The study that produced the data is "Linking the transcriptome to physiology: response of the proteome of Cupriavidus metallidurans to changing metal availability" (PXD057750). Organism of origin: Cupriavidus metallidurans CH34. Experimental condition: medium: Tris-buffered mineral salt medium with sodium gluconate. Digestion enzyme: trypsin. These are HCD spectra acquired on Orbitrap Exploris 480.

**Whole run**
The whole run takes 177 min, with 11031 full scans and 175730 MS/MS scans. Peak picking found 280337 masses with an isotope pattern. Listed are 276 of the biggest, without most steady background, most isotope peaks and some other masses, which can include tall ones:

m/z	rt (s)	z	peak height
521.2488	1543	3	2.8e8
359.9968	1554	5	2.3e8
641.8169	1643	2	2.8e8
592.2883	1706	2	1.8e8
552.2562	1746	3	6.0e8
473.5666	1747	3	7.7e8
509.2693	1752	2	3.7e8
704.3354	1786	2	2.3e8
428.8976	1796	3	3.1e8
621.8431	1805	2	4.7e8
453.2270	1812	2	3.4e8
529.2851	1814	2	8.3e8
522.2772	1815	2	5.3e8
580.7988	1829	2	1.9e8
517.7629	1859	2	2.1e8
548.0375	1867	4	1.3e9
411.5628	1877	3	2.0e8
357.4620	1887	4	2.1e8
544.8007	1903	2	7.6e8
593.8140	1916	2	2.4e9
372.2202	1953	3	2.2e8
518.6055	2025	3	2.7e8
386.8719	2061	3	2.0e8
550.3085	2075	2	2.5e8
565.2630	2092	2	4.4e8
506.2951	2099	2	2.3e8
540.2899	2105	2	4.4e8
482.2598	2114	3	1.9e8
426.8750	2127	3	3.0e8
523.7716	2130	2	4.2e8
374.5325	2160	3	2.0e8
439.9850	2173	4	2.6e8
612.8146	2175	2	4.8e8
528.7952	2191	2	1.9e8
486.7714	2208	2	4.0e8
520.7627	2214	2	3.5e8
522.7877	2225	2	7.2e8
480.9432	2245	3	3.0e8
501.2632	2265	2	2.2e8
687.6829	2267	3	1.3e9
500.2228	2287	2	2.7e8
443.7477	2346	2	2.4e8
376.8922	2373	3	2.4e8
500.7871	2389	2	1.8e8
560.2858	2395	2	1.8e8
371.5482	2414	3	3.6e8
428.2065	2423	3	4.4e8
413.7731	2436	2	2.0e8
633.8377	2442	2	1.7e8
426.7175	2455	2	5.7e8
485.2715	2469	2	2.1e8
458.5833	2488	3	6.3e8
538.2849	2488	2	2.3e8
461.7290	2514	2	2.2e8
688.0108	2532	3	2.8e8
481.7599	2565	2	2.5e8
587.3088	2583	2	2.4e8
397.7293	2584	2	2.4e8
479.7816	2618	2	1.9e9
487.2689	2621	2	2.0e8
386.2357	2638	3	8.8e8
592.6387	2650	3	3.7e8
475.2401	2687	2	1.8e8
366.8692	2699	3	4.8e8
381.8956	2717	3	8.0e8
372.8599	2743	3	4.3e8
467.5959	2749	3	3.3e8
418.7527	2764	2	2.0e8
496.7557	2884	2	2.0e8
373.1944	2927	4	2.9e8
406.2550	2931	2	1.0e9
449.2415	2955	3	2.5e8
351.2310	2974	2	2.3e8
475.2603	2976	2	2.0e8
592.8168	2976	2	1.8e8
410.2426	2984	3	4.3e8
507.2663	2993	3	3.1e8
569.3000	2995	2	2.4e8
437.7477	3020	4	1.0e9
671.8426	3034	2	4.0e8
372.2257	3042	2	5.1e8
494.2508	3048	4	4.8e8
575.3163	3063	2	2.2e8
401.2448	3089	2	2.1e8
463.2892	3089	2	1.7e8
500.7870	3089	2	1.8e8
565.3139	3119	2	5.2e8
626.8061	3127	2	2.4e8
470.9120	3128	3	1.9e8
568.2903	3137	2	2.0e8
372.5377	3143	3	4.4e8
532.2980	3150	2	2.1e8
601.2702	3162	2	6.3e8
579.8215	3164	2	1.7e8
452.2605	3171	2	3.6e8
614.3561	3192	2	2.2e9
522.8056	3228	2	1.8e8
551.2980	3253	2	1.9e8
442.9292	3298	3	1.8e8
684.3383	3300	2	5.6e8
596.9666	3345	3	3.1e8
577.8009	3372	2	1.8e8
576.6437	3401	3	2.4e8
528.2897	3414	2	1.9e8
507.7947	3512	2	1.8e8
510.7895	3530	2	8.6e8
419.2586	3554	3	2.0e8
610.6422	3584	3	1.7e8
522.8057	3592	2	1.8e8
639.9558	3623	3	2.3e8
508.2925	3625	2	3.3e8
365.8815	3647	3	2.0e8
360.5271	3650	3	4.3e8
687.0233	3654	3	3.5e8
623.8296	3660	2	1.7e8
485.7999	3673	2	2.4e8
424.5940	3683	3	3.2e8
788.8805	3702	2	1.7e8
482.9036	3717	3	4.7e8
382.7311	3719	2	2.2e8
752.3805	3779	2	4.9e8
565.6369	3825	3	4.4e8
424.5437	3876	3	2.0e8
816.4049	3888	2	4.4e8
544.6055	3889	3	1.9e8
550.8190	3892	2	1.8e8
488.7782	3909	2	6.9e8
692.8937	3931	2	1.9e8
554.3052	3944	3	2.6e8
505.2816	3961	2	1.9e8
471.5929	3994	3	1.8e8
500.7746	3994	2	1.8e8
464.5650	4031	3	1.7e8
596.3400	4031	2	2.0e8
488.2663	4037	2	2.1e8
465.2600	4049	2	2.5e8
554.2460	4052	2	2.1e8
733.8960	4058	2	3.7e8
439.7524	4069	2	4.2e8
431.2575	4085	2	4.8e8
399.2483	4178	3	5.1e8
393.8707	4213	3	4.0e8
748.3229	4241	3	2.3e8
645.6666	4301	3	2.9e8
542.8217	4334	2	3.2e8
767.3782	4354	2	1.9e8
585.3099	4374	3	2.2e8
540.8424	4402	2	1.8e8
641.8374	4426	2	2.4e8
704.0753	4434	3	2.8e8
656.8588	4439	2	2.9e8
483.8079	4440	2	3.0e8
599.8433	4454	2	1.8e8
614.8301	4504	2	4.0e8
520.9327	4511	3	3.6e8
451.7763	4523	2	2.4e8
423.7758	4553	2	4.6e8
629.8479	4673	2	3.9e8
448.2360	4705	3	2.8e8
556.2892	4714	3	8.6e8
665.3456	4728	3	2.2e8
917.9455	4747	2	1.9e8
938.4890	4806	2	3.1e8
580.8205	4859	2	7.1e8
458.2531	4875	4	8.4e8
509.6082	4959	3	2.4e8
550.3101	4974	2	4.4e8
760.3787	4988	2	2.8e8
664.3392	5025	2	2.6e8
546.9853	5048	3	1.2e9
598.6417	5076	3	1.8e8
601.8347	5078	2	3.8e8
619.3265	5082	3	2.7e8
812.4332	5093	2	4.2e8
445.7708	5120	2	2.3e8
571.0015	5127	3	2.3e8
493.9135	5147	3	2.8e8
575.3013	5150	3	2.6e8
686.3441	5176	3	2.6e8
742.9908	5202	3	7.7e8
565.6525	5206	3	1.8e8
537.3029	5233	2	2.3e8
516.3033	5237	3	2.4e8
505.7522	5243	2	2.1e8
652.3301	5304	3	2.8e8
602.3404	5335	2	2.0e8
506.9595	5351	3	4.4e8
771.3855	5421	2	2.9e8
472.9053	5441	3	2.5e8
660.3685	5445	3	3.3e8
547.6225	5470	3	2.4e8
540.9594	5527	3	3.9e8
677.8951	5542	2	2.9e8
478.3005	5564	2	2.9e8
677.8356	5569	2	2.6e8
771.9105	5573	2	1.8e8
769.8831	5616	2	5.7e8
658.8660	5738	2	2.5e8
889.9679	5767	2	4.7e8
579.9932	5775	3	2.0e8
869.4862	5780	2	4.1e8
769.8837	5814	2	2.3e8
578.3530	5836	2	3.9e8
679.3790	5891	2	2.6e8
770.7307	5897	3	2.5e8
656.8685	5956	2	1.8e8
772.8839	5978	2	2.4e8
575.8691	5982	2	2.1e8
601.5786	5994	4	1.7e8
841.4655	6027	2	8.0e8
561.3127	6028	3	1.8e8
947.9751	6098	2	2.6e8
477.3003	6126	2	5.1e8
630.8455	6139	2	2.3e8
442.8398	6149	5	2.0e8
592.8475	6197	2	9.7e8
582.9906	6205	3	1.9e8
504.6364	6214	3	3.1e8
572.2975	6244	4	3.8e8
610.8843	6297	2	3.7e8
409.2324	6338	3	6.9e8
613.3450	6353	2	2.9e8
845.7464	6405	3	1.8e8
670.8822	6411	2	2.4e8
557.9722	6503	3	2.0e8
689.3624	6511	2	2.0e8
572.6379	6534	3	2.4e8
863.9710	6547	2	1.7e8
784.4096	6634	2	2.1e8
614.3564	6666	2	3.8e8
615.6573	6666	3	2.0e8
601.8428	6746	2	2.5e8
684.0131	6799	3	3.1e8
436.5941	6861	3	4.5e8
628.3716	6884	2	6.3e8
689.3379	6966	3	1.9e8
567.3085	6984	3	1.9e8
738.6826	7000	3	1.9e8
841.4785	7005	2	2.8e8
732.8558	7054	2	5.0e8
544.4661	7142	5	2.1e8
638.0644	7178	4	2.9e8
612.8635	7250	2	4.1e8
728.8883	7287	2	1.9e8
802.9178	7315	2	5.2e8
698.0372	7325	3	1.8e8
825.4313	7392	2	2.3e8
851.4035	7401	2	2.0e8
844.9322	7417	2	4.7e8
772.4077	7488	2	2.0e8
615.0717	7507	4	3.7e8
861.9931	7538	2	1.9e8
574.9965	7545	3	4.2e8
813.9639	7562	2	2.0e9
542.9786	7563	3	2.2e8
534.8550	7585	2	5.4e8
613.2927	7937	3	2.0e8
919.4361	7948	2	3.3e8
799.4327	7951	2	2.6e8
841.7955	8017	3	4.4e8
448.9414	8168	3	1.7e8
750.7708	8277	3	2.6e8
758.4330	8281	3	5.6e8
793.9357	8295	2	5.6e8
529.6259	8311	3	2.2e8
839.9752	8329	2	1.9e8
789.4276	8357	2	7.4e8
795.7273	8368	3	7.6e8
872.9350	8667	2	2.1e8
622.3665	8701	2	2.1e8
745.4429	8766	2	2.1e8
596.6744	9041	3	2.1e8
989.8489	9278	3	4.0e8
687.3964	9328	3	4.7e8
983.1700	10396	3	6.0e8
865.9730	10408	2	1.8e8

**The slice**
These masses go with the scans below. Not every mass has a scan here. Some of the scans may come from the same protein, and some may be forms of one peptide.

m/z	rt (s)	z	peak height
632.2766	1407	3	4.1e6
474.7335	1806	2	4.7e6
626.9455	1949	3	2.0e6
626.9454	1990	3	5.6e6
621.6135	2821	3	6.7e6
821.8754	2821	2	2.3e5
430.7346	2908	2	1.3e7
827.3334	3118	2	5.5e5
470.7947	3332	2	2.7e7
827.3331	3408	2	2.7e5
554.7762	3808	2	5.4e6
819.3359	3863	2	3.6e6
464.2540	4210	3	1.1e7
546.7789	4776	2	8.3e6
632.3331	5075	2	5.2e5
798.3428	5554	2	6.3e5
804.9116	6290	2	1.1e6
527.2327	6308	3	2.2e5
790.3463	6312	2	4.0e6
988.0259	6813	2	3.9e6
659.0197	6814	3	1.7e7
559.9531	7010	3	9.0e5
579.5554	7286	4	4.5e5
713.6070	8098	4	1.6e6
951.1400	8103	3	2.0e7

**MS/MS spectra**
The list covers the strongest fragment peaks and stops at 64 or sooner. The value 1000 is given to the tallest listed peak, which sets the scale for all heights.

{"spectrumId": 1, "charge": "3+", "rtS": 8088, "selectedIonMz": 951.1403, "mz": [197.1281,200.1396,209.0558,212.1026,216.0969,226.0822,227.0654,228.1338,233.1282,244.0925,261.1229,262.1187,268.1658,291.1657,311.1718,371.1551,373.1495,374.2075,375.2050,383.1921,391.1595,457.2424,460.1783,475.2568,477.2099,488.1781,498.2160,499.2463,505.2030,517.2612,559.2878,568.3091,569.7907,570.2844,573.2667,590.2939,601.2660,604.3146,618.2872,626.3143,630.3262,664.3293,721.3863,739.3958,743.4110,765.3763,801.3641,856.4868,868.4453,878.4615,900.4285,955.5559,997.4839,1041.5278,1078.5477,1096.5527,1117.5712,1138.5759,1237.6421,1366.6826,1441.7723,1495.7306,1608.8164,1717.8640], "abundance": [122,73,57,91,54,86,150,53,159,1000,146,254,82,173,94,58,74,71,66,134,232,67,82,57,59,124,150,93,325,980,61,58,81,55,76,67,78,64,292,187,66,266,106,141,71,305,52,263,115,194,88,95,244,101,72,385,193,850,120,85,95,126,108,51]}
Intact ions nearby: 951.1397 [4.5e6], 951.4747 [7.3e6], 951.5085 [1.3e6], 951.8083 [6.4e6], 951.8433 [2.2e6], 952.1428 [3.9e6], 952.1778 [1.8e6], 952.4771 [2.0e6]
Fragment matches: [(291.17, "y3+ +GSK"), (517.26, "y5+ +PE"), (664.33, "y6+ +F"), (765.38, "y7+ +T"), (383.19, "y7++"), (878.46, "y8+ +L"), (1041.53, "y9+ +Y"), (1138.58, "y10+ +P"), (569.79, "y10++"), (1237.64, "y11+ +V"), (1366.68, "y12+ +E"), (1495.73, "y13+ +E"), (1608.82, "y14+ +L"), (1117.57, "y20++"), (244.09, "b2+ +DQ"), (391.16, "b3+ +F"), (505.20, "b4+ +N"), (618.29, "b5+ +I"), (499.25, "y5-H2O+"), (226.08, "b2-H2O+"), (227.07, "b2-NH3+"), (373.15, "b3-H2O+"), (488.18, "b4-NH3+"), (601.27, "b5-NH3+"), (216.10, "a2+"), (477.21, "a4+"), (590.29, "a5+"), (197.13, "internal PV"), (200.14, "internal NI-CO"), (228.13, "internal NI"), (233.13, "internal PY-CO"), (261.12, "internal PY"), (262.12, "internal FN"), (268.17, "internal PVA"), (371.16, "internal PEGS"), (374.21, "internal PYL"), (375.21, "internal FNI"), (475.26, "internal PYLT"), (498.22, "internal PVADD"), (626.31, "internal PVADDK")]
Proposed peptides:
- DQFNIPVADDKLEEVPYLTFPEGSK (prob. 99%)
Protein: Pyruvate dehydrogenase E1 component (aceE, Q1LP44)

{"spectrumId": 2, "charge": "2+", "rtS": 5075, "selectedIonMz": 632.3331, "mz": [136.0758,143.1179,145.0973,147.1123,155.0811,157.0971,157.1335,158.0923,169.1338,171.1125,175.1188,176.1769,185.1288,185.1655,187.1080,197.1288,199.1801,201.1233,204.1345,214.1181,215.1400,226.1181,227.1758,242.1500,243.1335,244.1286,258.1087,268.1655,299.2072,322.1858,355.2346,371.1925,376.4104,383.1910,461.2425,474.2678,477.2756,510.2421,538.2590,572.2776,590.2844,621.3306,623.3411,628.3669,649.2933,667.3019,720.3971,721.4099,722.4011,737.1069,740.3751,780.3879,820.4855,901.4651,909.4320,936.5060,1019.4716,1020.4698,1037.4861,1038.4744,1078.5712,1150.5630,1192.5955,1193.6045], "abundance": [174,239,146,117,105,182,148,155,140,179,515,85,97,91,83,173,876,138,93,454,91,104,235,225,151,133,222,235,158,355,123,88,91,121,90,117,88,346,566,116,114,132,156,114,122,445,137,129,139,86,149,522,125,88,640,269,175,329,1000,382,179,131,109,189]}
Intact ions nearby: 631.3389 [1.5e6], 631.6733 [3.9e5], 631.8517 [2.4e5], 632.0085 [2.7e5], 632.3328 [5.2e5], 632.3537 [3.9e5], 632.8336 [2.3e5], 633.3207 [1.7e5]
Fragment matches: [(175.12, "y1+ +R"), (322.19, "y2+ +F"), (538.26, "y4+ +SE"), (667.30, "y5+ +E"), (780.39, "y6+ +L"), (909.43, "y7+ +E"), (1037.49, "y8+ +Q"), (1150.56, "y9+ +I"), (227.18, "b2+ +II"), (355.23, "b3+ +Q"), (158.09, "y1-NH3+"), (649.29, "y5-H2O+"), (1019.47, "y8-H2O+"), (1020.47, "y8-NH3+"), (510.24, "y8-H2O++"), (199.18, "a2+"), (215.14, "internal EL-CO"), (242.15, "internal IQ"), (243.13, "internal EL"), (258.11, "internal QE"), (371.19, "internal IQE")]
Proposed peptides:
- IIQELESEFR (prob. 99%)
Protein: Pyruvate dehydrogenase E1 component (aceE, Q1LP44)

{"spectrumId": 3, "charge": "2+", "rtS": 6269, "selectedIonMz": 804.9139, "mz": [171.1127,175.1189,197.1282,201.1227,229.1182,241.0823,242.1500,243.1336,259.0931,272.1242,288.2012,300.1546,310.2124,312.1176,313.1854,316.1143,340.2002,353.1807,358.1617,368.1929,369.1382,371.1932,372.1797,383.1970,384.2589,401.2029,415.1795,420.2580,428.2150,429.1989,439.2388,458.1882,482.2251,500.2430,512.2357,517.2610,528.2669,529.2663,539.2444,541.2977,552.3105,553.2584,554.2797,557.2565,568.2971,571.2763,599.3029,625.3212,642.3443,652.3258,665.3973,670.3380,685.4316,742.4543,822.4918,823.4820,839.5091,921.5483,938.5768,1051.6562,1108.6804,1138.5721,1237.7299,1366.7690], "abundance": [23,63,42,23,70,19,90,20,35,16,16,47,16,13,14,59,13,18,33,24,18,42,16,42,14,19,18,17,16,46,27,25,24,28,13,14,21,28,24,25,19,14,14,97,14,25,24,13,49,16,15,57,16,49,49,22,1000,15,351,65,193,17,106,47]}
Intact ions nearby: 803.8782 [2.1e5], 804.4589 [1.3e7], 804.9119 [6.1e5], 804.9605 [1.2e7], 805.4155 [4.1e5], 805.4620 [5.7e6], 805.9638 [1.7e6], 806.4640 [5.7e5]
Fragment matches: [(517.26, "y5+"), (383.20, "y7++ +TF"), (1138.57, "y10+ +PYL"), (243.13, "b2+ +LE"), (372.18, "b3+ +E"), (568.30, "b5+ +VP")]
Proposed peptides:
- LEEVPYLTFPEGSK (prob. 25%)
- another sequence or form (prob. 75%)
Protein: Pyruvate dehydrogenase E1 component (aceE, Q1LP44), if the peptide is right

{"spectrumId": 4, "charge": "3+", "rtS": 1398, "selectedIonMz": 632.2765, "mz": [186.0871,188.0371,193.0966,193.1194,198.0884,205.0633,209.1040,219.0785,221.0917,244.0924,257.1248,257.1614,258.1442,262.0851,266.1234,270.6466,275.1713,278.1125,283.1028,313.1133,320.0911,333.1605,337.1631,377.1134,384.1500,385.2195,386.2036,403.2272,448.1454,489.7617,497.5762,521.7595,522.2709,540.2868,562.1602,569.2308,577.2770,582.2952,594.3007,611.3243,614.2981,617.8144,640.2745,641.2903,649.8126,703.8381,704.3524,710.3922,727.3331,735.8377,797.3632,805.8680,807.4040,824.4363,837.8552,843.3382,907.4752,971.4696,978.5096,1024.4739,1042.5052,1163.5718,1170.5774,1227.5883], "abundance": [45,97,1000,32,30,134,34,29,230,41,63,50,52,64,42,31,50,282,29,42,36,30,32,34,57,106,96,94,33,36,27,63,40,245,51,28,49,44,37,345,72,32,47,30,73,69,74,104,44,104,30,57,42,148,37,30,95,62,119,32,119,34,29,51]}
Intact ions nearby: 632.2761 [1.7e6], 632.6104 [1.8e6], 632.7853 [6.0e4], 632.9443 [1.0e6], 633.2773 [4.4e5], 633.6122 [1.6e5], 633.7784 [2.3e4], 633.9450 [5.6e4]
Fragment matches: [(275.17, "y2+ +QK"), (403.23, "y3+ +Q"), (540.29, "y4+ +H"), (270.65, "y4++"), (611.32, "y5+ +A"), (710.39, "y6+ +V"), (824.44, "y7+ +N"), (971.47, "y8+ +M(ox)"), (1042.51, "y9+ +A"), (521.76, "y9++"), (1170.58, "y10+ +Q"), (1227.59, "y11+ +G"), (614.30, "y11++"), (649.81, "y12++ +A"), (735.84, "y14++ +GD"), (221.09, "b2+ +GY"), (278.11, "b3+ +G"), (257.16, "y2-H2O+"), (258.14, "y2-NH3+"), (385.22, "y3-H2O+"), (386.20, "y3-NH3+"), (594.30, "y5-NH3+"), (807.40, "y7-NH3+"), (907.48, "y8-CH4SO+"), (978.51, "y9-CH4SO+"), (489.76, "y9-CH4SO++"), (577.28, "y10-NH3++"), (582.30, "y11-CH4SO++"), (617.81, "y12-CH4SO++"), (703.84, "y14-CH4SO++"), (727.33, "y14-NH3++"), (193.10, "a2+"), (186.09, "internal GQ"), (205.06, "internal GM(ox)"), (209.10, "internal AH"), (219.08, "internal AM(ox)"), (244.09, "internal GDA"), (257.12, "internal QQ"), (262.09, "internal M(ox)N"), (266.12, "internal HQ"), (320.09, "internal M(ox)GD"), (337.16, "internal AHQ"), (377.11, "internal GM(ox)GD")]
Proposed peptides:
- GYGM(ox)GDAGQAM(ox)NVAHQQK (prob. 99%)
Protein: Pyruvate dehydrogenase E1 component (aceE, Q1LP44)

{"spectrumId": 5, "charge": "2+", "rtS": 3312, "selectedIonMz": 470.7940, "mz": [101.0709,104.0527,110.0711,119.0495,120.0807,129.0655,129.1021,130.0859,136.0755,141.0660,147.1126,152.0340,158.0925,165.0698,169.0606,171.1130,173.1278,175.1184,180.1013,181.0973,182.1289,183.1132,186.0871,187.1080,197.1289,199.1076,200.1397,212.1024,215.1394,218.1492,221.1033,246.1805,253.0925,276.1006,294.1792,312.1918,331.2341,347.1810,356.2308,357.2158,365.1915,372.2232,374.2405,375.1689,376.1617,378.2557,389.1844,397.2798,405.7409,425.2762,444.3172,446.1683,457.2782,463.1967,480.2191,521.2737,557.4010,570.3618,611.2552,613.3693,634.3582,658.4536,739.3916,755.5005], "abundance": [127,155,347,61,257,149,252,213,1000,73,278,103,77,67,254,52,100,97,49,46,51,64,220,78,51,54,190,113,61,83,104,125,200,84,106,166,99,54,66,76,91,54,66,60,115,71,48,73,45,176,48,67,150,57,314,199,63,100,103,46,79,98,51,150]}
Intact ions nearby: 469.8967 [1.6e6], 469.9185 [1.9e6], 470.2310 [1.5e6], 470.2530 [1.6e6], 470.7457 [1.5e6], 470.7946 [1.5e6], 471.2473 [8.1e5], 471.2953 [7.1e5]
Fragment matches: [(147.11, "y1+ +K"), (218.15, "y2+ +A"), (331.23, "y3+ +L"), (444.32, "y4+ +I"), (557.40, "y5+ +L"), (658.45, "y6+ +T"), (755.50, "y7+ +P"), (378.26, "y7++"), (186.09, "b2+ +GQ"), (129.10, "y1-H2O+"), (130.09, "y1-NH3+"), (200.14, "y2-H2O+"), (169.06, "b2-NH3+"), (158.09, "a2+"), (294.18, "internal PTL-H2O"), (312.19, "internal PTL"), (425.28, "internal PTLI"), (101.07, "immonium Q")]
Proposed peptides:
- GQPTLILAK (prob. 99%)
Protein: Pyruvate dehydrogenase E1 component (aceE, Q1LP44)

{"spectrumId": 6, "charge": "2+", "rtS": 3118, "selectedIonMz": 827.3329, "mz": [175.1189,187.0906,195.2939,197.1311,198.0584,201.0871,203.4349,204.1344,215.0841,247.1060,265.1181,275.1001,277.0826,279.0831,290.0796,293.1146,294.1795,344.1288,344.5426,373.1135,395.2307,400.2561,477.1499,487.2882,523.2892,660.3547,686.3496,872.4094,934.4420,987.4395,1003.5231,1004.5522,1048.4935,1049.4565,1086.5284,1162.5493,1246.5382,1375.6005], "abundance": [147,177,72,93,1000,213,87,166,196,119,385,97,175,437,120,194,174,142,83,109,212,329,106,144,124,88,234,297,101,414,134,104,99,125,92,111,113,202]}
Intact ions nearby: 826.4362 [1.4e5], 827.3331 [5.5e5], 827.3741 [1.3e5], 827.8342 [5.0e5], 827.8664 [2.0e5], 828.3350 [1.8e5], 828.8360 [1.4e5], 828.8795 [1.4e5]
Fragment matches: [(294.18, "y2+ +FK"), (395.23, "y3+ +T"), (523.29, "y4+ +Q"), (686.35, "y5+ +Y"), (872.41, "y7+ +GE"), (987.44, "y8+ +D"), (1086.53, "y9+ +V"), (1246.54, "y10+ +C(cam)"), (1375.60, "y11+ +E"), (279.08, "b2+ +M(ox)M"), (215.08, "b2-CH4SO+"), (344.13, "b3-CH4SO+")]
Proposed peptides:
- M(ox)MEC(cam)VDGEYQTFK (prob. 50%)
- MM(ox)EC(cam)VDGEYQTFK (prob. 50%)
The peaks do not settle the modification site.
Protein: Pyruvate dehydrogenase E1 component (aceE, Q1LP44)

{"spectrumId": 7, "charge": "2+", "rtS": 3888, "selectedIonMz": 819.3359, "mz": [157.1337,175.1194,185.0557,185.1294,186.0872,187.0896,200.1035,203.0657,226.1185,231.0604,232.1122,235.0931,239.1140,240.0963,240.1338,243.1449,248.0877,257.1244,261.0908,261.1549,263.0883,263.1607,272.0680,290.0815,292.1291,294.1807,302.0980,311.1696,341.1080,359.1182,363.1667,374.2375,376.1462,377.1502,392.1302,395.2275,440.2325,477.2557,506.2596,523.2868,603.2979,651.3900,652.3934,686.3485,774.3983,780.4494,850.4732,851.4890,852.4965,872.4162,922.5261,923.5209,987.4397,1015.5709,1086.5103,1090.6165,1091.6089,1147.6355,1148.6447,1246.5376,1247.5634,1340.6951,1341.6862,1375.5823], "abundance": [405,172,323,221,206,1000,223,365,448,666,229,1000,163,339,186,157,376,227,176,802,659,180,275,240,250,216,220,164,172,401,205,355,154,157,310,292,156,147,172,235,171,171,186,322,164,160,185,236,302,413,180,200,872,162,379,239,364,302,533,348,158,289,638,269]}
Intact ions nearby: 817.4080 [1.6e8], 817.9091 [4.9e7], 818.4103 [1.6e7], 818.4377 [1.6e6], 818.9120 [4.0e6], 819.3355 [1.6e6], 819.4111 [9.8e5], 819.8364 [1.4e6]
Fragment matches: [(294.18, "y2+ +FK"), (395.23, "y3+ +T"), (523.29, "y4+ +Q"), (686.35, "y5+ +Y"), (872.42, "y7+ +GE"), (987.44, "y8+ +D"), (1086.51, "y9+ +V"), (1246.54, "y10+ +C(cam)"), (1375.58, "y11+ +E"), (263.09, "b2+ +MM"), (392.13, "b3+ +E"), (506.26, "y4-NH3+"), (235.09, "a2+"), (302.10, "internal DGE")]
Proposed peptides:
- MMEC(cam)VDGEYQTFK (prob. 99%)
Protein: Pyruvate dehydrogenase E1 component (aceE, Q1LP44)

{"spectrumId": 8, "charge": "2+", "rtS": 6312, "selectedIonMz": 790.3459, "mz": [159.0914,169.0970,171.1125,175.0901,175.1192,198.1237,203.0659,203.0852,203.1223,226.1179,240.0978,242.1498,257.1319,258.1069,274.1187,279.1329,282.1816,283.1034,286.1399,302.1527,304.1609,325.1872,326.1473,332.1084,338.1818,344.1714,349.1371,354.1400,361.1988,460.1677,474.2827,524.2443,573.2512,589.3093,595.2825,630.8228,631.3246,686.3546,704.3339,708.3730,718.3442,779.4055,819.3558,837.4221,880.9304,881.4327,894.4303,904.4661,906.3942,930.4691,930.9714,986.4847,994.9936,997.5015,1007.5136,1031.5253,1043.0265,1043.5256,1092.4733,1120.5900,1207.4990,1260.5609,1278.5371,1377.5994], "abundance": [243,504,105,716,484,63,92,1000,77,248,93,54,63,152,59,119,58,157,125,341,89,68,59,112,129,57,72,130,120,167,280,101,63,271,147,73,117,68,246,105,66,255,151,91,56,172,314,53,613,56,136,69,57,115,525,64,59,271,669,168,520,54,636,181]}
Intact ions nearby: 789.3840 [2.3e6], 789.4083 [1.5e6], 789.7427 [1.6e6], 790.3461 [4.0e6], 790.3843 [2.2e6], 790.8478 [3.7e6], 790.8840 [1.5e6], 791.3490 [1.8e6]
Fragment matches: [(175.12, "y1+ +R"), (361.20, "y2+ +W"), (474.28, "y3+ +I"), (589.31, "y4+ +D"), (704.33, "y5+ +D"), (819.36, "y6+ +D"), (906.39, "y7+ +S"), (1092.47, "y8+ +W"), (1207.50, "y9+ +D"), (1278.54, "y10+ +A"), (1377.60, "y11+ +V"), (203.09, "b2+ +AM"), (302.15, "b3+ +V"), (344.17, "y2-NH3+"), (175.09, "a2+"), (171.11, "internal VA"), (203.07, "internal SD"), (274.12, "internal WS"), (286.14, "internal VAD"), (159.09, "immonium W")]
Proposed peptides:
- AMVADWSDDDIWR (prob. 99%)
Protein: Pyruvate dehydrogenase E1 component (aceE, Q1LP44)

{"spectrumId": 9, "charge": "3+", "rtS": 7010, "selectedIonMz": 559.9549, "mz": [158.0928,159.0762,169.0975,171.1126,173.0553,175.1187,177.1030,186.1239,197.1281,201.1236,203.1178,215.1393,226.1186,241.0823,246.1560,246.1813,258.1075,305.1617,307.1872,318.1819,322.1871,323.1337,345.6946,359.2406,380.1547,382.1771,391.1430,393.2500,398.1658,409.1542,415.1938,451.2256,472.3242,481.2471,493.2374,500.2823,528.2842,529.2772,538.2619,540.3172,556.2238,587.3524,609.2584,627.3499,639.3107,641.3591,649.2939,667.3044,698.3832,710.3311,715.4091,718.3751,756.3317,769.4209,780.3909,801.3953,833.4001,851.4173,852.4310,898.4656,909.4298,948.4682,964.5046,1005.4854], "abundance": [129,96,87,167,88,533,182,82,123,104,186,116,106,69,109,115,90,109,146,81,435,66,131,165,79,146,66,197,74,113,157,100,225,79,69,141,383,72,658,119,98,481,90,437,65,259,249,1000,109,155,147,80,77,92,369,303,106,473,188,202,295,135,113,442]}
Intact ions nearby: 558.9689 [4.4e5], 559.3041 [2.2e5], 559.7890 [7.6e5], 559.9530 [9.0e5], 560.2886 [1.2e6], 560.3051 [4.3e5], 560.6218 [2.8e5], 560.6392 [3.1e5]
Relative to scan 2, the neutral mass is about 414.19 Da heavier. Shared peaks include that scan's y1+, y2+, y4+, y5+, y6+ and y7+. Moved by the same mass: scan 2's b2+ to 641.36 (b6+ here), b3+ to 769.42 (b7+ here).
Fragment matches: [(175.12, "y1+ +R"), (322.19, "y2+ +F"), (451.23, "y3+ +E"), (226.12, "y3++"), (538.26, "y4+ +S"), (667.30, "y5+ +E"), (780.39, "y6+ +L"), (909.43, "y7+ +E"), (415.19, "b4+"), (641.36, "b6+ +II"), (769.42, "b7+ +Q"), (898.47, "b8+ +E"), (158.09, "y1-NH3+"), (305.16, "y2-NH3+"), (649.29, "y5-H2O+"), (398.17, "b4-NH3+"), (258.11, "internal QE")]
Proposed peptides:
- GNGK(cm)IIQELESEFR (prob. 65%)
- another sequence or form (prob. 35%)
Protein: Pyruvate dehydrogenase E1 component (aceE, Q1LP44), if the peptide is right

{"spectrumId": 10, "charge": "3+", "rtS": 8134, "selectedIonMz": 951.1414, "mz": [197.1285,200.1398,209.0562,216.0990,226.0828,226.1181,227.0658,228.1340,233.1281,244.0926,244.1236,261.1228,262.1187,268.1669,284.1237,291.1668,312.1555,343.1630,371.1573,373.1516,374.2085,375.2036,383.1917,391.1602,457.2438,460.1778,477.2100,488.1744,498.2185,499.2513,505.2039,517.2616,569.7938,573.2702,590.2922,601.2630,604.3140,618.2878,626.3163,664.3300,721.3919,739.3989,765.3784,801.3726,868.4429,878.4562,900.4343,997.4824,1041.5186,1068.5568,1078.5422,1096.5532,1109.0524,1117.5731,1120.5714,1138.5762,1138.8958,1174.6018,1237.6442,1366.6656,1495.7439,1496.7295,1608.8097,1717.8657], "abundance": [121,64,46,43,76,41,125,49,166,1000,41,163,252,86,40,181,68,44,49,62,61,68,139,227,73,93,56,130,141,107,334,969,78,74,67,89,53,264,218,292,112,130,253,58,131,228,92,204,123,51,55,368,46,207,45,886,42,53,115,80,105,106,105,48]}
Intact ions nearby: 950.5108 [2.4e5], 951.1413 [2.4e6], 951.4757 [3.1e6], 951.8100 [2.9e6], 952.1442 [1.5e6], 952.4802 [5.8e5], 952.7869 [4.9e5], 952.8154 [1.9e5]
Same precursor as scan 1. Recurring here: that scan's y8+, y9+, y10+, y10++, y11+, y13+, y14+ and y20++.
Fragment matches: [(291.17, "y3+ +GSK"), (517.26, "y5+ +PE"), (664.33, "y6+ +F"), (765.38, "y7+ +T"), (383.19, "y7++"), (878.46, "y8+ +L"), (1041.52, "y9+ +Y"), (1138.58, "y10+ +P"), (569.79, "y10++"), (1237.64, "y11+ +V"), (1495.74, "y13+ +EE"), (1608.81, "y14+ +L"), (1117.57, "y20++"), (244.09, "b2+ +DQ"), (391.16, "b3+ +F"), (505.20, "b4+ +N"), (618.29, "b5+ +I"), (499.25, "y5-H2O+"), (1120.57, "y10-H2O+"), (1109.05, "y20-NH3++"), (226.08, "b2-H2O+"), (227.07, "b2-NH3+"), (373.15, "b3-H2O+"), (488.17, "b4-NH3+"), (601.26, "b5-NH3+"), (216.10, "a2+"), (477.21, "a4+"), (590.29, "a5+"), (197.13, "internal PV"), (200.14, "internal NI-CO"), (228.13, "internal NI"), (233.13, "internal PY-CO"), (261.12, "internal PY"), (262.12, "internal FN"), (268.17, "internal PVA"), (284.12, "internal PEG"), (371.16, "internal PEGS"), (374.21, "internal PYL"), (375.20, "internal FNI"), (498.22, "internal PVADD"), (626.32, "internal PVADDK")]
Proposed peptides:
- DQFNIPVADDKLEEVPYLTFPEGSK (prob. 99%)
Protein: Pyruvate dehydrogenase E1 component (aceE, Q1LP44)

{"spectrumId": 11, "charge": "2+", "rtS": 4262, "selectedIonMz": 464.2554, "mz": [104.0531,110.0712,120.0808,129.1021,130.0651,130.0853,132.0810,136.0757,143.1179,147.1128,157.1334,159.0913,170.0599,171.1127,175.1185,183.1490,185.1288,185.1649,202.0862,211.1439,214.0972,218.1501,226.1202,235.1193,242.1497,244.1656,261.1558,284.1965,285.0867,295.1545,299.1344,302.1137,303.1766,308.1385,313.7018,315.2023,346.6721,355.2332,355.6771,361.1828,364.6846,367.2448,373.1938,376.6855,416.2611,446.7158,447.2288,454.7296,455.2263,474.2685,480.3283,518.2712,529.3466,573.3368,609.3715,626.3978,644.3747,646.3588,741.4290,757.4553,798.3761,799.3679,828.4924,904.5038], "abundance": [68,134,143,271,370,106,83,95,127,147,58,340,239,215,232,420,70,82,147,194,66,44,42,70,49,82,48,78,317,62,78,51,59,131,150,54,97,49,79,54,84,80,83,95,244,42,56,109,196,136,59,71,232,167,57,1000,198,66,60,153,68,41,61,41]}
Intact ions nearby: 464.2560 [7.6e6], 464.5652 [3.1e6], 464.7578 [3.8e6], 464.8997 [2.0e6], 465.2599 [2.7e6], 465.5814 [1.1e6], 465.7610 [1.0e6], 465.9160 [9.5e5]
Fragment matches: [(175.12, "y1+ +R"), (303.18, "y2+ +Q"), (416.26, "y3+ +L"), (529.35, "y4+ +L"), (626.40, "y5+ +P"), (313.70, "y5++"), (741.43, "y6+ +D"), (302.11, "b2+ +WD"), (609.37, "y5-NH3+"), (355.23, "internal LLQ"), (159.09, "immonium W")]
Proposed peptides:
- WDPLLQR (prob. 99%)
Protein: Pyruvate dehydrogenase E1 component (aceE, Q1LP44)

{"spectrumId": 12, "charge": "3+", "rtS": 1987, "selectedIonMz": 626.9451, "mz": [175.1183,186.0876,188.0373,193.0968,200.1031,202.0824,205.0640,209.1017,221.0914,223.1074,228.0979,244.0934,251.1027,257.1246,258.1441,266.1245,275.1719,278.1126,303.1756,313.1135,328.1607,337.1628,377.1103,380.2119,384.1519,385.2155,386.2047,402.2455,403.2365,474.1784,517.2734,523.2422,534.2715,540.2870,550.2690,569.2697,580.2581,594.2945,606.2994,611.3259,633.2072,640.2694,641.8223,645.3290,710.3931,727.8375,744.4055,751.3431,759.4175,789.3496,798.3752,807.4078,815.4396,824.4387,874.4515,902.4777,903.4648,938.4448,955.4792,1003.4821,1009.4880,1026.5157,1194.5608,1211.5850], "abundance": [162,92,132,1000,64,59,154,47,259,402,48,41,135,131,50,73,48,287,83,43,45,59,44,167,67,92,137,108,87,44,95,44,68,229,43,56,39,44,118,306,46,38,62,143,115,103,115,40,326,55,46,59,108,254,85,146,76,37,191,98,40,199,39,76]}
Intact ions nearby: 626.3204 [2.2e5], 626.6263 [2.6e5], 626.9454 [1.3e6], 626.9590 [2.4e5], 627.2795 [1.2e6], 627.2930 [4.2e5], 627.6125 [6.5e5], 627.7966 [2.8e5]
Relative to scan 4, the neutral mass is about 15.99 Da lighter. Shared peaks include that scan's b2+, b3+, y2+, y3+, y4+, y5+, y6+ and y7+. Moved by the same mass, divided by the ion's charge: scan 4's y8+ to 955.48, y9+ to 1026.52, y11+ to 1211.59, y11++ to 606.30, y12++ to 641.82.
Fragment matches: [(275.17, "y2+ +QK"), (403.24, "y3+ +Q"), (540.29, "y4+ +H"), (611.33, "y5+ +A"), (710.39, "y6+ +V"), (824.44, "y7+ +N"), (955.48, "y8+ +M"), (1026.52, "y9+ +A"), (1211.59, "y11+ +GQ"), (606.30, "y11++"), (641.82, "y12++ +A"), (727.84, "y14++ +GD"), (221.09, "b2+ +GY"), (278.11, "b3+ +G"), (258.14, "y2-NH3+"), (386.20, "y3-NH3+"), (594.29, "y5-NH3+"), (807.41, "y7-NH3+"), (938.44, "y8-NH3+"), (1009.49, "y9-NH3+"), (569.27, "y10-NH3++"), (1194.56, "y11-NH3+"), (193.10, "a2+"), (186.09, "internal GQ"), (200.10, "internal QA"), (205.06, "internal GM(ox)"), (209.10, "internal AH"), (244.09, "internal GDA"), (257.12, "internal QQ"), (266.12, "internal HQ"), (328.16, "internal AGQA"), (337.16, "internal AHQ"), (377.11, "internal GM(ox)GD")]
Proposed peptides:
- GYGM(ox)GDAGQAMNVAHQQK (prob. 99%)
Protein: Pyruvate dehydrogenase E1 component (aceE, Q1LP44)

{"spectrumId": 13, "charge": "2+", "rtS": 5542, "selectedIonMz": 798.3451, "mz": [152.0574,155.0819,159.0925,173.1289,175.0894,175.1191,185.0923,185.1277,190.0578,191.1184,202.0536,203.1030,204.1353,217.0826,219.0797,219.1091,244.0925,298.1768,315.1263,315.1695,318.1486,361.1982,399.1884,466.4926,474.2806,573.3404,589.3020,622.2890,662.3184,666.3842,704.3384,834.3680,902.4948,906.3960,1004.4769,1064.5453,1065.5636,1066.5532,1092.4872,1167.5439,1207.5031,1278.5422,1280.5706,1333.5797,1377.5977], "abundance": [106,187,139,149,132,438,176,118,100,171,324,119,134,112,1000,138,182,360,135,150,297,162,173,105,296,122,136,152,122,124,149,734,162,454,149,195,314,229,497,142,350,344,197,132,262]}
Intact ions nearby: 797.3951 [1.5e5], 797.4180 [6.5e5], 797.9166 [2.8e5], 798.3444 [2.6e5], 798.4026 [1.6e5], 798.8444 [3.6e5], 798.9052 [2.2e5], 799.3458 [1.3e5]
Relative to scan 8, the neutral mass is about 16.00 Da heavier. The peaks in common include scan 8's y2+, y3+, y5+, y7+, y8+, y9+, y10+ and y11+. Moved by the same mass: scan 8's b2+ to 219.08, b3+ to 318.15.
Fragment matches: [(175.12, "y1+ +R"), (361.20, "y2+ +W"), (474.28, "y3+ +I"), (704.34, "y5+ +DD"), (906.40, "y7+ +SD"), (1092.49, "y8+ +W"), (1207.50, "y9+ +D"), (1278.54, "y10+ +A"), (1377.60, "y11+ +V"), (219.08, "b2+ +AM(ox)"), (318.15, "b3+ +V"), (155.08, "b2-CH4SO+"), (159.09, "immonium W")]
Proposed peptides:
- AM(ox)VADWSDDDIWR (prob. 99%)
Protein: Pyruvate dehydrogenase E1 component (aceE, Q1LP44)

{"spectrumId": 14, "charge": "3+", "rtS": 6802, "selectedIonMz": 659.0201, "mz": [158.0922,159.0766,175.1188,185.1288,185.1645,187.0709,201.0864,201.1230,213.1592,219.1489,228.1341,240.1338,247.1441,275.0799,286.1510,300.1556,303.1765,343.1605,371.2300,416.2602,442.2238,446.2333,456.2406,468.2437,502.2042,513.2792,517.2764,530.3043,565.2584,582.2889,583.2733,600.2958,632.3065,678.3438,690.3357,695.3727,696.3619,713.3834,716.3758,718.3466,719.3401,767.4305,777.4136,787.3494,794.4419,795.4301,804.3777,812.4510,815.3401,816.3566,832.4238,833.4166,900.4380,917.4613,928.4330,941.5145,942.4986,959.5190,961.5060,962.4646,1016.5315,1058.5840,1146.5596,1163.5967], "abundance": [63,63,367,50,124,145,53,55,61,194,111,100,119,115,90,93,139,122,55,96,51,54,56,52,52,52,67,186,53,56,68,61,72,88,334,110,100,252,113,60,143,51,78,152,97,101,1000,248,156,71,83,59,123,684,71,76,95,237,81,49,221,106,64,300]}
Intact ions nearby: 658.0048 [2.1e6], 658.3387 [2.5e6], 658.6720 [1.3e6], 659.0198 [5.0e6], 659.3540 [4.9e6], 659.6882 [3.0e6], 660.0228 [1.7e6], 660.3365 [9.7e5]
Fragment matches: [(175.12, "y1+ +R"), (303.18, "y2+ +Q"), (416.26, "y3+ +L"), (530.30, "y4+ +N"), (690.34, "y5+ +C(cam)"), (804.38, "y6+ +N"), (917.46, "y7+ +I"), (1016.53, "y8+ +V"), (1163.60, "y9+ +F"), (371.23, "b3+ +EKL"), (600.30, "b5+ +DN"), (713.38, "b6+ +L"), (812.45, "b7+ +V"), (959.52, "b8+ +F"), (1058.58, "b9+ +V"), (158.09, "y1-NH3+"), (286.15, "y2-NH3+"), (513.28, "y4-NH3+"), (787.35, "y6-NH3+"), (900.44, "y7-NH3+"), (240.13, "b2-H2O+"), (468.24, "b4-H2O+"), (582.29, "b5-H2O+"), (583.27, "b5-NH3+"), (695.37, "b6-H2O+"), (696.36, "b6-NH3+"), (794.44, "b7-H2O+"), (795.43, "b7-NH3+"), (941.51, "b8-H2O+"), (942.50, "b8-NH3+"), (185.16, "internal LV-CO"), (213.16, "internal LV"), (219.15, "internal VF-CO"), (228.13, "internal NL"), (247.14, "internal VF"), (275.08, "internal NC(cam)"), (343.16, "internal LDN"), (502.20, "internal INC(cam)N")]
Proposed peptides:
- EKLDNLVFVINC(cam)NLQR (prob. 99%)
Protein: Pyruvate dehydrogenase E1 component (aceE, Q1LP44)
Probably co-isolated: GELVSAIAAEAELSNAAAER (3+), giving b2+ 187.07, b3+ 300.16, y4+ 446.23, y5+ 517.28, y7+ 718.35

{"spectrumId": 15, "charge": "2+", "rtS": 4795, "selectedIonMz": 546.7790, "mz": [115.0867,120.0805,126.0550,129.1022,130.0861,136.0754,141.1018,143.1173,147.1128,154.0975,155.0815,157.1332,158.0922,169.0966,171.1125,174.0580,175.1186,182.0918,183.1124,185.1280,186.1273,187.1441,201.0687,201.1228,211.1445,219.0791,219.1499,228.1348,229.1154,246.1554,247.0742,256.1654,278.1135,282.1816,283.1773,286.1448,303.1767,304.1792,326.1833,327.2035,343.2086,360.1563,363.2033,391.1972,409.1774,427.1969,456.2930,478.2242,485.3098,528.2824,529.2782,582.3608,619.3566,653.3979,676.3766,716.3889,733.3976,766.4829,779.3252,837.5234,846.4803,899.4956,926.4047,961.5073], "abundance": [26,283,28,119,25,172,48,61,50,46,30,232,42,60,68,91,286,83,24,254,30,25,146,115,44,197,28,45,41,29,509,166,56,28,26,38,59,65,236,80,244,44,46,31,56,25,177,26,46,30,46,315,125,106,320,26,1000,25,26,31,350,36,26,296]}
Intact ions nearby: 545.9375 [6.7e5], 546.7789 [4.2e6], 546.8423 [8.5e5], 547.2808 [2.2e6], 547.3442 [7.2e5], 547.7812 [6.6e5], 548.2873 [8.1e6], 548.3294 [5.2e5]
Fragment matches: [(175.12, "y1+ +R"), (246.16, "y2+ +A"), (343.21, "y3+ +P"), (456.29, "y4+ +L"), (619.36, "y5+ +Y"), (676.38, "y6+ +G"), (733.40, "y7+ +G"), (846.48, "y8+ +L"), (961.51, "y9+ +D"), (247.07, "b2+ +MD"), (360.16, "b3+ +L"), (158.09, "y1-NH3+"), (326.18, "y3-NH3+"), (219.08, "a2+"), (141.10, "internal PA-CO"), (143.12, "internal LG-CO"), (169.10, "internal PA"), (171.11, "internal LG"), (211.14, "internal LP"), (228.13, "internal LGG"), (278.11, "internal GGY"), (282.18, "internal LPA"), (391.20, "internal LGGY"), (136.08, "immonium Y")]
Proposed peptides:
- MDLGGYLPAR (prob. 99%)
Protein: Pyruvate dehydrogenase E1 component (aceE, Q1LP44)
Probably co-isolated: ALAALAPPQLK (2+), giving y1+ 147.11, b2+ 185.13, b3+ 256.17, b4+ 327.20, y4+ 485.31, y5+ 582.36, y6+ 653.40, y7+ 766.48, y8+ 837.52

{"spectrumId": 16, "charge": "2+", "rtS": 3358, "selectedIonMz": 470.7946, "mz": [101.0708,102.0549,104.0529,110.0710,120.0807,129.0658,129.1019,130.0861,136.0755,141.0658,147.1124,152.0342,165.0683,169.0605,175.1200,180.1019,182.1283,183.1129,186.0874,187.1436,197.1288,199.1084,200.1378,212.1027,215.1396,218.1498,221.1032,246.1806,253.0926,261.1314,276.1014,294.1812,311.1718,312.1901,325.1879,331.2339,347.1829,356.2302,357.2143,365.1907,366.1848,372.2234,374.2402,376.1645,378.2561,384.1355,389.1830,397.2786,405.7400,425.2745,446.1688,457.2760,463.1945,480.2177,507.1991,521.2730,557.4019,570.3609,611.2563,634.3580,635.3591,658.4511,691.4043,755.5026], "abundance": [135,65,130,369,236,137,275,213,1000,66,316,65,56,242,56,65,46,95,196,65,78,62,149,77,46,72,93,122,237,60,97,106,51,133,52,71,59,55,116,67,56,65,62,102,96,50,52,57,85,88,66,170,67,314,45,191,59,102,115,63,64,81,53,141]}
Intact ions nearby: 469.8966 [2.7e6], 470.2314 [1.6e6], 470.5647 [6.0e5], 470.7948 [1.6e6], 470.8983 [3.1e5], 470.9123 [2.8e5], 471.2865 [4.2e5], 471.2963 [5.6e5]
Same precursor as scan 5. The peaks in common include scan 5's b2+, y1+, y2+, y3+, y5+, y6+, y7+ and y7++.
Fragment matches: [(147.11, "y1+ +K"), (218.15, "y2+ +A"), (331.23, "y3+ +L"), (557.40, "y5+ +LI"), (658.45, "y6+ +T"), (755.50, "y7+ +P"), (378.26, "y7++"), (186.09, "b2+ +GQ"), (129.10, "y1-H2O+"), (130.09, "y1-NH3+"), (200.14, "y2-H2O+"), (169.06, "b2-NH3+"), (101.07, "immonium Q")]
Proposed peptides:
- GQPTLILAK (prob. 99%)
Protein: Pyruvate dehydrogenase E1 component (aceE, Q1LP44)

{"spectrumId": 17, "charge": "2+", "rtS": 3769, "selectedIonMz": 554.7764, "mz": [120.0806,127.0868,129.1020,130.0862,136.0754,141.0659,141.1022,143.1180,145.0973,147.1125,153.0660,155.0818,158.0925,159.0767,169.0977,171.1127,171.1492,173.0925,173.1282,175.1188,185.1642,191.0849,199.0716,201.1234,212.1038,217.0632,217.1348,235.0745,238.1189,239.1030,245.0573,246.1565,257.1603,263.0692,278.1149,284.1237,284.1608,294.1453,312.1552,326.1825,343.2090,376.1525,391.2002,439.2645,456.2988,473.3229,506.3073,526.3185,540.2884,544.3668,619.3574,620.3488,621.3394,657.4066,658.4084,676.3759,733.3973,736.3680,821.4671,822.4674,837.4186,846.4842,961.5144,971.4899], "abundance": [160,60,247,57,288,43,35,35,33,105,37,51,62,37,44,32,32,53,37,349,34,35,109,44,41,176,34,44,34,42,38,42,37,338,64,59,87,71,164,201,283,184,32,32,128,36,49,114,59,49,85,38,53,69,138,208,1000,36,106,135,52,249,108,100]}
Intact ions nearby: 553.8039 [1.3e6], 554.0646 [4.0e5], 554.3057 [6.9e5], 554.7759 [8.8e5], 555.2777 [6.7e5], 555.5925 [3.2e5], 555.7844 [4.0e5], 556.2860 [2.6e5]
Relative to scan 15, the neutral mass is about 15.99 Da heavier. Recurring here: that scan's y2+, y3+, y4+, y5+, y6+, y7+, y8+ and y9+. Moved by the same mass: that scan's b2+ to 263.07, b3+ to 376.15.
Fragment matches: [(175.12, "y1+ +R"), (246.16, "y2+ +A"), (343.21, "y3+ +P"), (456.30, "y4+ +L"), (619.36, "y5+ +Y"), (676.38, "y6+ +G"), (733.40, "y7+ +G"), (846.48, "y8+ +L"), (961.51, "y9+ +D"), (263.07, "b2+ +M(ox)D"), (376.15, "b3+ +L"), (158.09, "y1-NH3+"), (326.18, "y3-NH3+"), (439.26, "y4-NH3+"), (199.07, "b2-CH4SO+"), (245.06, "b2-H2O+"), (312.16, "b3-CH4SO+"), (235.07, "a2+"), (141.10, "internal PA-CO"), (143.12, "internal LG-CO"), (169.10, "internal PA"), (171.11, "internal LG"), (278.11, "internal GGY"), (391.20, "internal LGGY"), (136.08, "immonium Y")]
Proposed peptides:
- M(ox)DLGGYLPAR (prob. 99%)
Protein: Pyruvate dehydrogenase E1 component (aceE, Q1LP44)

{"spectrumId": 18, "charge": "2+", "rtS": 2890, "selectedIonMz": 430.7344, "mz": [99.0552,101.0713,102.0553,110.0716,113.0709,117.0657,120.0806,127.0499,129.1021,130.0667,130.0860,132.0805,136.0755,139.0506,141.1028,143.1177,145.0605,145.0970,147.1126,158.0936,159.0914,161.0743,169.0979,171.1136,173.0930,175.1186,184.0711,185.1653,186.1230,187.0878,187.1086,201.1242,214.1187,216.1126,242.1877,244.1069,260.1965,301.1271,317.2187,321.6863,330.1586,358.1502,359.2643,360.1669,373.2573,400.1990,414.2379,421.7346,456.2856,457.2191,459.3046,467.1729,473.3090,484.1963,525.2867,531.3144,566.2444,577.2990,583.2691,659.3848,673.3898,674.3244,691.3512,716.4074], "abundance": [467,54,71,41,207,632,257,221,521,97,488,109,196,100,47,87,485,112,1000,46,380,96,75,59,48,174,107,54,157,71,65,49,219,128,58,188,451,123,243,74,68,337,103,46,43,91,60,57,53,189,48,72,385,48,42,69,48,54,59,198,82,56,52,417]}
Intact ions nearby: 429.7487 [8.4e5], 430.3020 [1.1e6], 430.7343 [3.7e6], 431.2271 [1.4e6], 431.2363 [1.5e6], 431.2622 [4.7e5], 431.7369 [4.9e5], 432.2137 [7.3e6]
Fragment matches: [(147.11, "y1+ +K"), (260.20, "y2+ +I"), (359.26, "y3+ +V"), (473.31, "y4+ +N"), (659.38, "y5+ +W"), (716.41, "y6+ +G"), (145.06, "b2+ +GS"), (129.10, "y1-H2O+"), (130.09, "y1-NH3+"), (242.19, "y2-H2O+"), (456.29, "y4-NH3+"), (321.69, "y5-NH3++"), (127.05, "b2-H2O+"), (184.07, "b3-H2O+"), (484.20, "b5-H2O+"), (117.07, "a2+"), (186.12, "internal NV-CO"), (214.12, "internal NV"), (216.11, "internal GW-CO"), (244.11, "internal GW"), (301.13, "internal WN"), (358.15, "internal GWN"), (400.20, "internal WNV"), (457.22, "internal GWNV"), (159.09, "immonium W")]
Proposed peptides:
- GSGWNVIK (prob. 99%)
Protein: Pyruvate dehydrogenase E1 component (aceE, Q1LP44)

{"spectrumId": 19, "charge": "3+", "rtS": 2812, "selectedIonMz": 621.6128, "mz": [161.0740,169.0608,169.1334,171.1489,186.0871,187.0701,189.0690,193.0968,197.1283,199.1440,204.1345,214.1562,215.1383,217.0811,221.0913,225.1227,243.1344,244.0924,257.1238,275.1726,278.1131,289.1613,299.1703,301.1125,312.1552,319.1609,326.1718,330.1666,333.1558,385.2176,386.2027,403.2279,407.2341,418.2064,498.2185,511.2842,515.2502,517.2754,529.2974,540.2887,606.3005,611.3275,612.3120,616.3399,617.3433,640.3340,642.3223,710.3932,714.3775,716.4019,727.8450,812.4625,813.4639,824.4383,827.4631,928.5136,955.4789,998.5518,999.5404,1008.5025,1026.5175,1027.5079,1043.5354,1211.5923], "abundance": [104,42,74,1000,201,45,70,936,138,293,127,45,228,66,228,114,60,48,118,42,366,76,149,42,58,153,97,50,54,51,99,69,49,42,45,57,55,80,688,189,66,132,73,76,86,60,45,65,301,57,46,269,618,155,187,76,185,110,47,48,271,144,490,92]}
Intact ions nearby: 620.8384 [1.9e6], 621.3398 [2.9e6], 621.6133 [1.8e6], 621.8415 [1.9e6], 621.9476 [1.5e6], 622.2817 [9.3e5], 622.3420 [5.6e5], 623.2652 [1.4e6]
Relative to scan 12, the neutral mass is about 16.00 Da lighter. Recurring here: that scan's y5+, y6+, y7+, y8+, y9+, y11+, y11++ and y14++.
Fragment matches: [(275.17, "y2+ +QK"), (403.23, "y3+ +Q"), (540.29, "y4+ +H"), (611.33, "y5+ +A"), (710.39, "y6+ +V"), (824.44, "y7+ +N"), (955.48, "y8+ +M"), (1026.52, "y9+ +A"), (1211.59, "y11+ +GQ"), (606.30, "y11++"), (727.85, "y14++ +GDA"), (221.09, "b2+ +GY"), (278.11, "b3+ +G"), (385.22, "y3-H2O+"), (386.20, "y3-NH3+"), (193.10, "a2+"), (244.09, "internal GDA"), (257.12, "internal AGQ"), (301.11, "internal GDAG")]
Proposed peptides:
- GYGMGDAGQAMNVAHQQK (prob. 99%)
Protein: Pyruvate dehydrogenase E1 component (aceE, Q1LP44)
Probably co-isolated: ELGQPVVVENR (2+), giving b2+ 243.13, y2+ 289.16, y3+ 418.21, y4+ 517.28, y5+ 616.34, y7+ 812.46

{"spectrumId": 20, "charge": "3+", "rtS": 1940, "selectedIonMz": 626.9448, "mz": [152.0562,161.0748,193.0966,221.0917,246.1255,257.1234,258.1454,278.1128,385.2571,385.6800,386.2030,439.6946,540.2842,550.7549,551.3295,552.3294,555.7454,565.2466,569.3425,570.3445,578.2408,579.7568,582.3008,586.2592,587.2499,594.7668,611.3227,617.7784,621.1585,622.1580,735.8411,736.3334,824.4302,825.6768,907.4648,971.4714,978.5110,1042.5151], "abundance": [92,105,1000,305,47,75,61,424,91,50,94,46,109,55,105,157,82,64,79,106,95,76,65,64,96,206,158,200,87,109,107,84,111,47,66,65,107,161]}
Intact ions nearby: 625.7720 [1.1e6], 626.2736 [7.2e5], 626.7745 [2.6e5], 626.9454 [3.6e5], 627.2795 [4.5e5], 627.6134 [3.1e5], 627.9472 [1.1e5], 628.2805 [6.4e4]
Same precursor as scan 12. A modification may sit on another residue here, which would move the fragments between the two sites. Shared peaks include scan 12's b2+, b3+, y4+, y5+ and y7+.
Fragment matches: [(540.28, "y4+"), (611.32, "y5+ +A"), (824.43, "y7+ +NV"), (971.47, "y8+ +M(ox)"), (1042.52, "y9+ +A"), (735.84, "y14++"), (221.09, "b2+ +GY"), (278.11, "b3+ +G"), (258.15, "y2-NH3+"), (386.20, "y3-NH3+"), (978.51, "y9-CH4SO+"), (193.10, "a2+"), (257.12, "internal QQ")]
Proposed peptides:
- GYGMGDAGQAM(ox)NVAHQQK (prob. 90%)
Protein: Pyruvate dehydrogenase E1 component (aceE, Q1LP44)

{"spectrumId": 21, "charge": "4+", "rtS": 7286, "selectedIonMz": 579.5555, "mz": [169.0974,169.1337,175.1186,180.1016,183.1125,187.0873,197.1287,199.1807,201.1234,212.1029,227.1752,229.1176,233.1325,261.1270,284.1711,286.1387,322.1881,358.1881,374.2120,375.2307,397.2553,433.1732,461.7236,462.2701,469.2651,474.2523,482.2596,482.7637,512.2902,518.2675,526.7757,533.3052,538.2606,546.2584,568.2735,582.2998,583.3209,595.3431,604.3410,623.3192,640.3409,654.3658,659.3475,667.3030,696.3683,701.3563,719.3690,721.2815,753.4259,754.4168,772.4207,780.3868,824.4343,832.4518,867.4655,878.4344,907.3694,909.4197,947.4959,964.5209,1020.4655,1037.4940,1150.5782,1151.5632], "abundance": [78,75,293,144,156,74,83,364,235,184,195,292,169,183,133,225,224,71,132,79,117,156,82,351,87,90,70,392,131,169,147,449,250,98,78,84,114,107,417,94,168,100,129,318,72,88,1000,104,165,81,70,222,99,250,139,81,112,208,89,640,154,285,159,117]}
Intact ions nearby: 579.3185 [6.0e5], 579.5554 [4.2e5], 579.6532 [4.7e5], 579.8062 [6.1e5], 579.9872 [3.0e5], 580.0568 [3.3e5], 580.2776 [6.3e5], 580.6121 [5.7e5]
Compared with scan 2, the neutral mass is about 1051.54 Da heavier. Shared peaks include that scan's y1+, y2+, y4+, y5+, y6+, y7+, y8+ and y9+.
Fragment matches: [(175.12, "y1+ +R"), (322.19, "y2+ +F"), (538.26, "y4+ +SE"), (667.30, "y5+ +E"), (780.39, "y6+ +L"), (909.42, "y7+ +E"), (1037.49, "y8+ +Q"), (1150.58, "y9+ +I"), (696.37, "y18+++"), (229.12, "b2+ +LD"), (286.14, "b3+ +G"), (482.26, "b5+ +PV"), (526.78, "b10++"), (583.32, "b11++ +I"), (1020.47, "y8-NH3+"), (623.32, "y10-H2O++"), (518.27, "b10-NH3++"), (201.12, "a2+")]
Proposed peptides:
- LDGPVRGNGK(cm)IIQELESEFR (prob. 60%)
- another sequence or form (prob. 40%)
Protein: Pyruvate dehydrogenase E1 component (aceE, Q1LP44), if the peptide is right

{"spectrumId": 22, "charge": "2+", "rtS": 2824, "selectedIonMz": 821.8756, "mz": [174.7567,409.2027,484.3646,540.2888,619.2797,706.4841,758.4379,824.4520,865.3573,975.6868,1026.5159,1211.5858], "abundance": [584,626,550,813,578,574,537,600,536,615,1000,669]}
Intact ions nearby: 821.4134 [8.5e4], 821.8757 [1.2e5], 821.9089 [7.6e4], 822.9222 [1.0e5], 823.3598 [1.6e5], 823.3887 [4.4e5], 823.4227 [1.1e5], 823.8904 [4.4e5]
Against scan 19, the neutral mass is about 220.08 Da lighter. The two peak together, so the shorter may have broken off the longer in the ion source. Shared peaks include that scan's y4+, y7+, y9+ and y11+.
Fragment matches: [(540.29, "y4+"), (824.45, "y7+ +NVA"), (1026.52, "y9+ +AM"), (1211.59, "y11+ +GQ")]
Proposed peptides:
- GMGDAGQAMNVAHQQK (prob. 90%)
Protein: Pyruvate dehydrogenase E1 component (aceE, Q1LP44)

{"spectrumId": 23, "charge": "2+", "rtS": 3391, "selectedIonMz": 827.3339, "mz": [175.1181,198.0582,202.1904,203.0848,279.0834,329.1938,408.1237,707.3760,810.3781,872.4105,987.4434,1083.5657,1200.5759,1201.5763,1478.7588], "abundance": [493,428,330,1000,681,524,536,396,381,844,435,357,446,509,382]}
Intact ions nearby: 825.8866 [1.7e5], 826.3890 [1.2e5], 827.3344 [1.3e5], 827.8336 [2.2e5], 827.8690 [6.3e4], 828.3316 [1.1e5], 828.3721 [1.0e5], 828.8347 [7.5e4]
Relative to scan 7, this peptide measures about 16.00 Da heavier. Shared peaks include scan 7's y7+ and y8+. Moved by the same mass: scan 7's b2+ to 279.08, b3+ to 408.12.
Fragment matches: [(872.41, "y7+"), (987.44, "y8+ +D"), (279.08, "b2+ +M(ox)M"), (408.12, "b3+ +E")]
Proposed peptides:
- M(ox)MEC(cam)VDGEYQTFK (prob. 55%)
- MM(ox)EC(cam)VDGEYQTFK (prob. 35%)
The peaks do not settle the modification site.
Protein: Pyruvate dehydrogenase E1 component (aceE, Q1LP44)

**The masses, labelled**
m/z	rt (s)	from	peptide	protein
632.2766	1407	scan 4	GYGM(ox)GDAGQAM(ox)NVAHQQK	aceE
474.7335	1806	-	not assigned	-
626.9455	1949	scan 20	GYGMGDAGQAM(ox)NVAHQQK	aceE
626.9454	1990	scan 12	GYGM(ox)GDAGQAMNVAHQQK	aceE
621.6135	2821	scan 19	GYGMGDAGQAMNVAHQQK	aceE
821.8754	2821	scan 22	GMGDAGQAMNVAHQQK	aceE
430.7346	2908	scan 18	GSGWNVIK	aceE
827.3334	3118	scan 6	M(ox)MEC(cam)VDGEYQTFK (site uncertain)	aceE
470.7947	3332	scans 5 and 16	GQPTLILAK	aceE
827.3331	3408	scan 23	M(ox)MEC(cam)VDGEYQTFK (site uncertain)	aceE
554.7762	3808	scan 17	M(ox)DLGGYLPAR	aceE
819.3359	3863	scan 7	MMEC(cam)VDGEYQTFK	aceE
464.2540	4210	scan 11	WDPLLQR	aceE
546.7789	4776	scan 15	MDLGGYLPAR	aceE
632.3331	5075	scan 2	IIQELESEFR	aceE
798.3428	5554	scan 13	AM(ox)VADWSDDDIWR	aceE
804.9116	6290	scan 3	LEEVPYLTFPEGSK (only a guess)	aceE, if the peptide is right
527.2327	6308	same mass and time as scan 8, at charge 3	AMVADWSDDDIWR	aceE
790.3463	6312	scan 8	AMVADWSDDDIWR	aceE
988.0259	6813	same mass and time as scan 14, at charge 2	EKLDNLVFVINC(cam)NLQR	aceE
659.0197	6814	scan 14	EKLDNLVFVINC(cam)NLQR	aceE
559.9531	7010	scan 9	GNGK(cm)IIQELESEFR (uncertain)	aceE, if the peptide is right
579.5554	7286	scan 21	LDGPVRGNGK(cm)IIQELESEFR (uncertain)	aceE, if the peptide is right
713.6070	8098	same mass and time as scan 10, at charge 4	DQFNIPVADDKLEEVPYLTFPEGSK	aceE
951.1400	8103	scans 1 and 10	DQFNIPVADDKLEEVPYLTFPEGSK	aceE

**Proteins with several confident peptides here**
- Scans 1, 2, 4, 5, 6, 7, 8, 10, 11, 12, 13, 14, 15, 16, 17, 18, 19, 20, 22 and 23: 11 peptides of Pyruvate dehydrogenase E1 component (aceE, Q1LP44). These scans cover residues 255-270, 281-298, 305-311, 321-333, 352-364, 387-395, 399-416, 428-452 and 462-471 of its 895 residues. Scans 3, 9 and 21 may belong here too.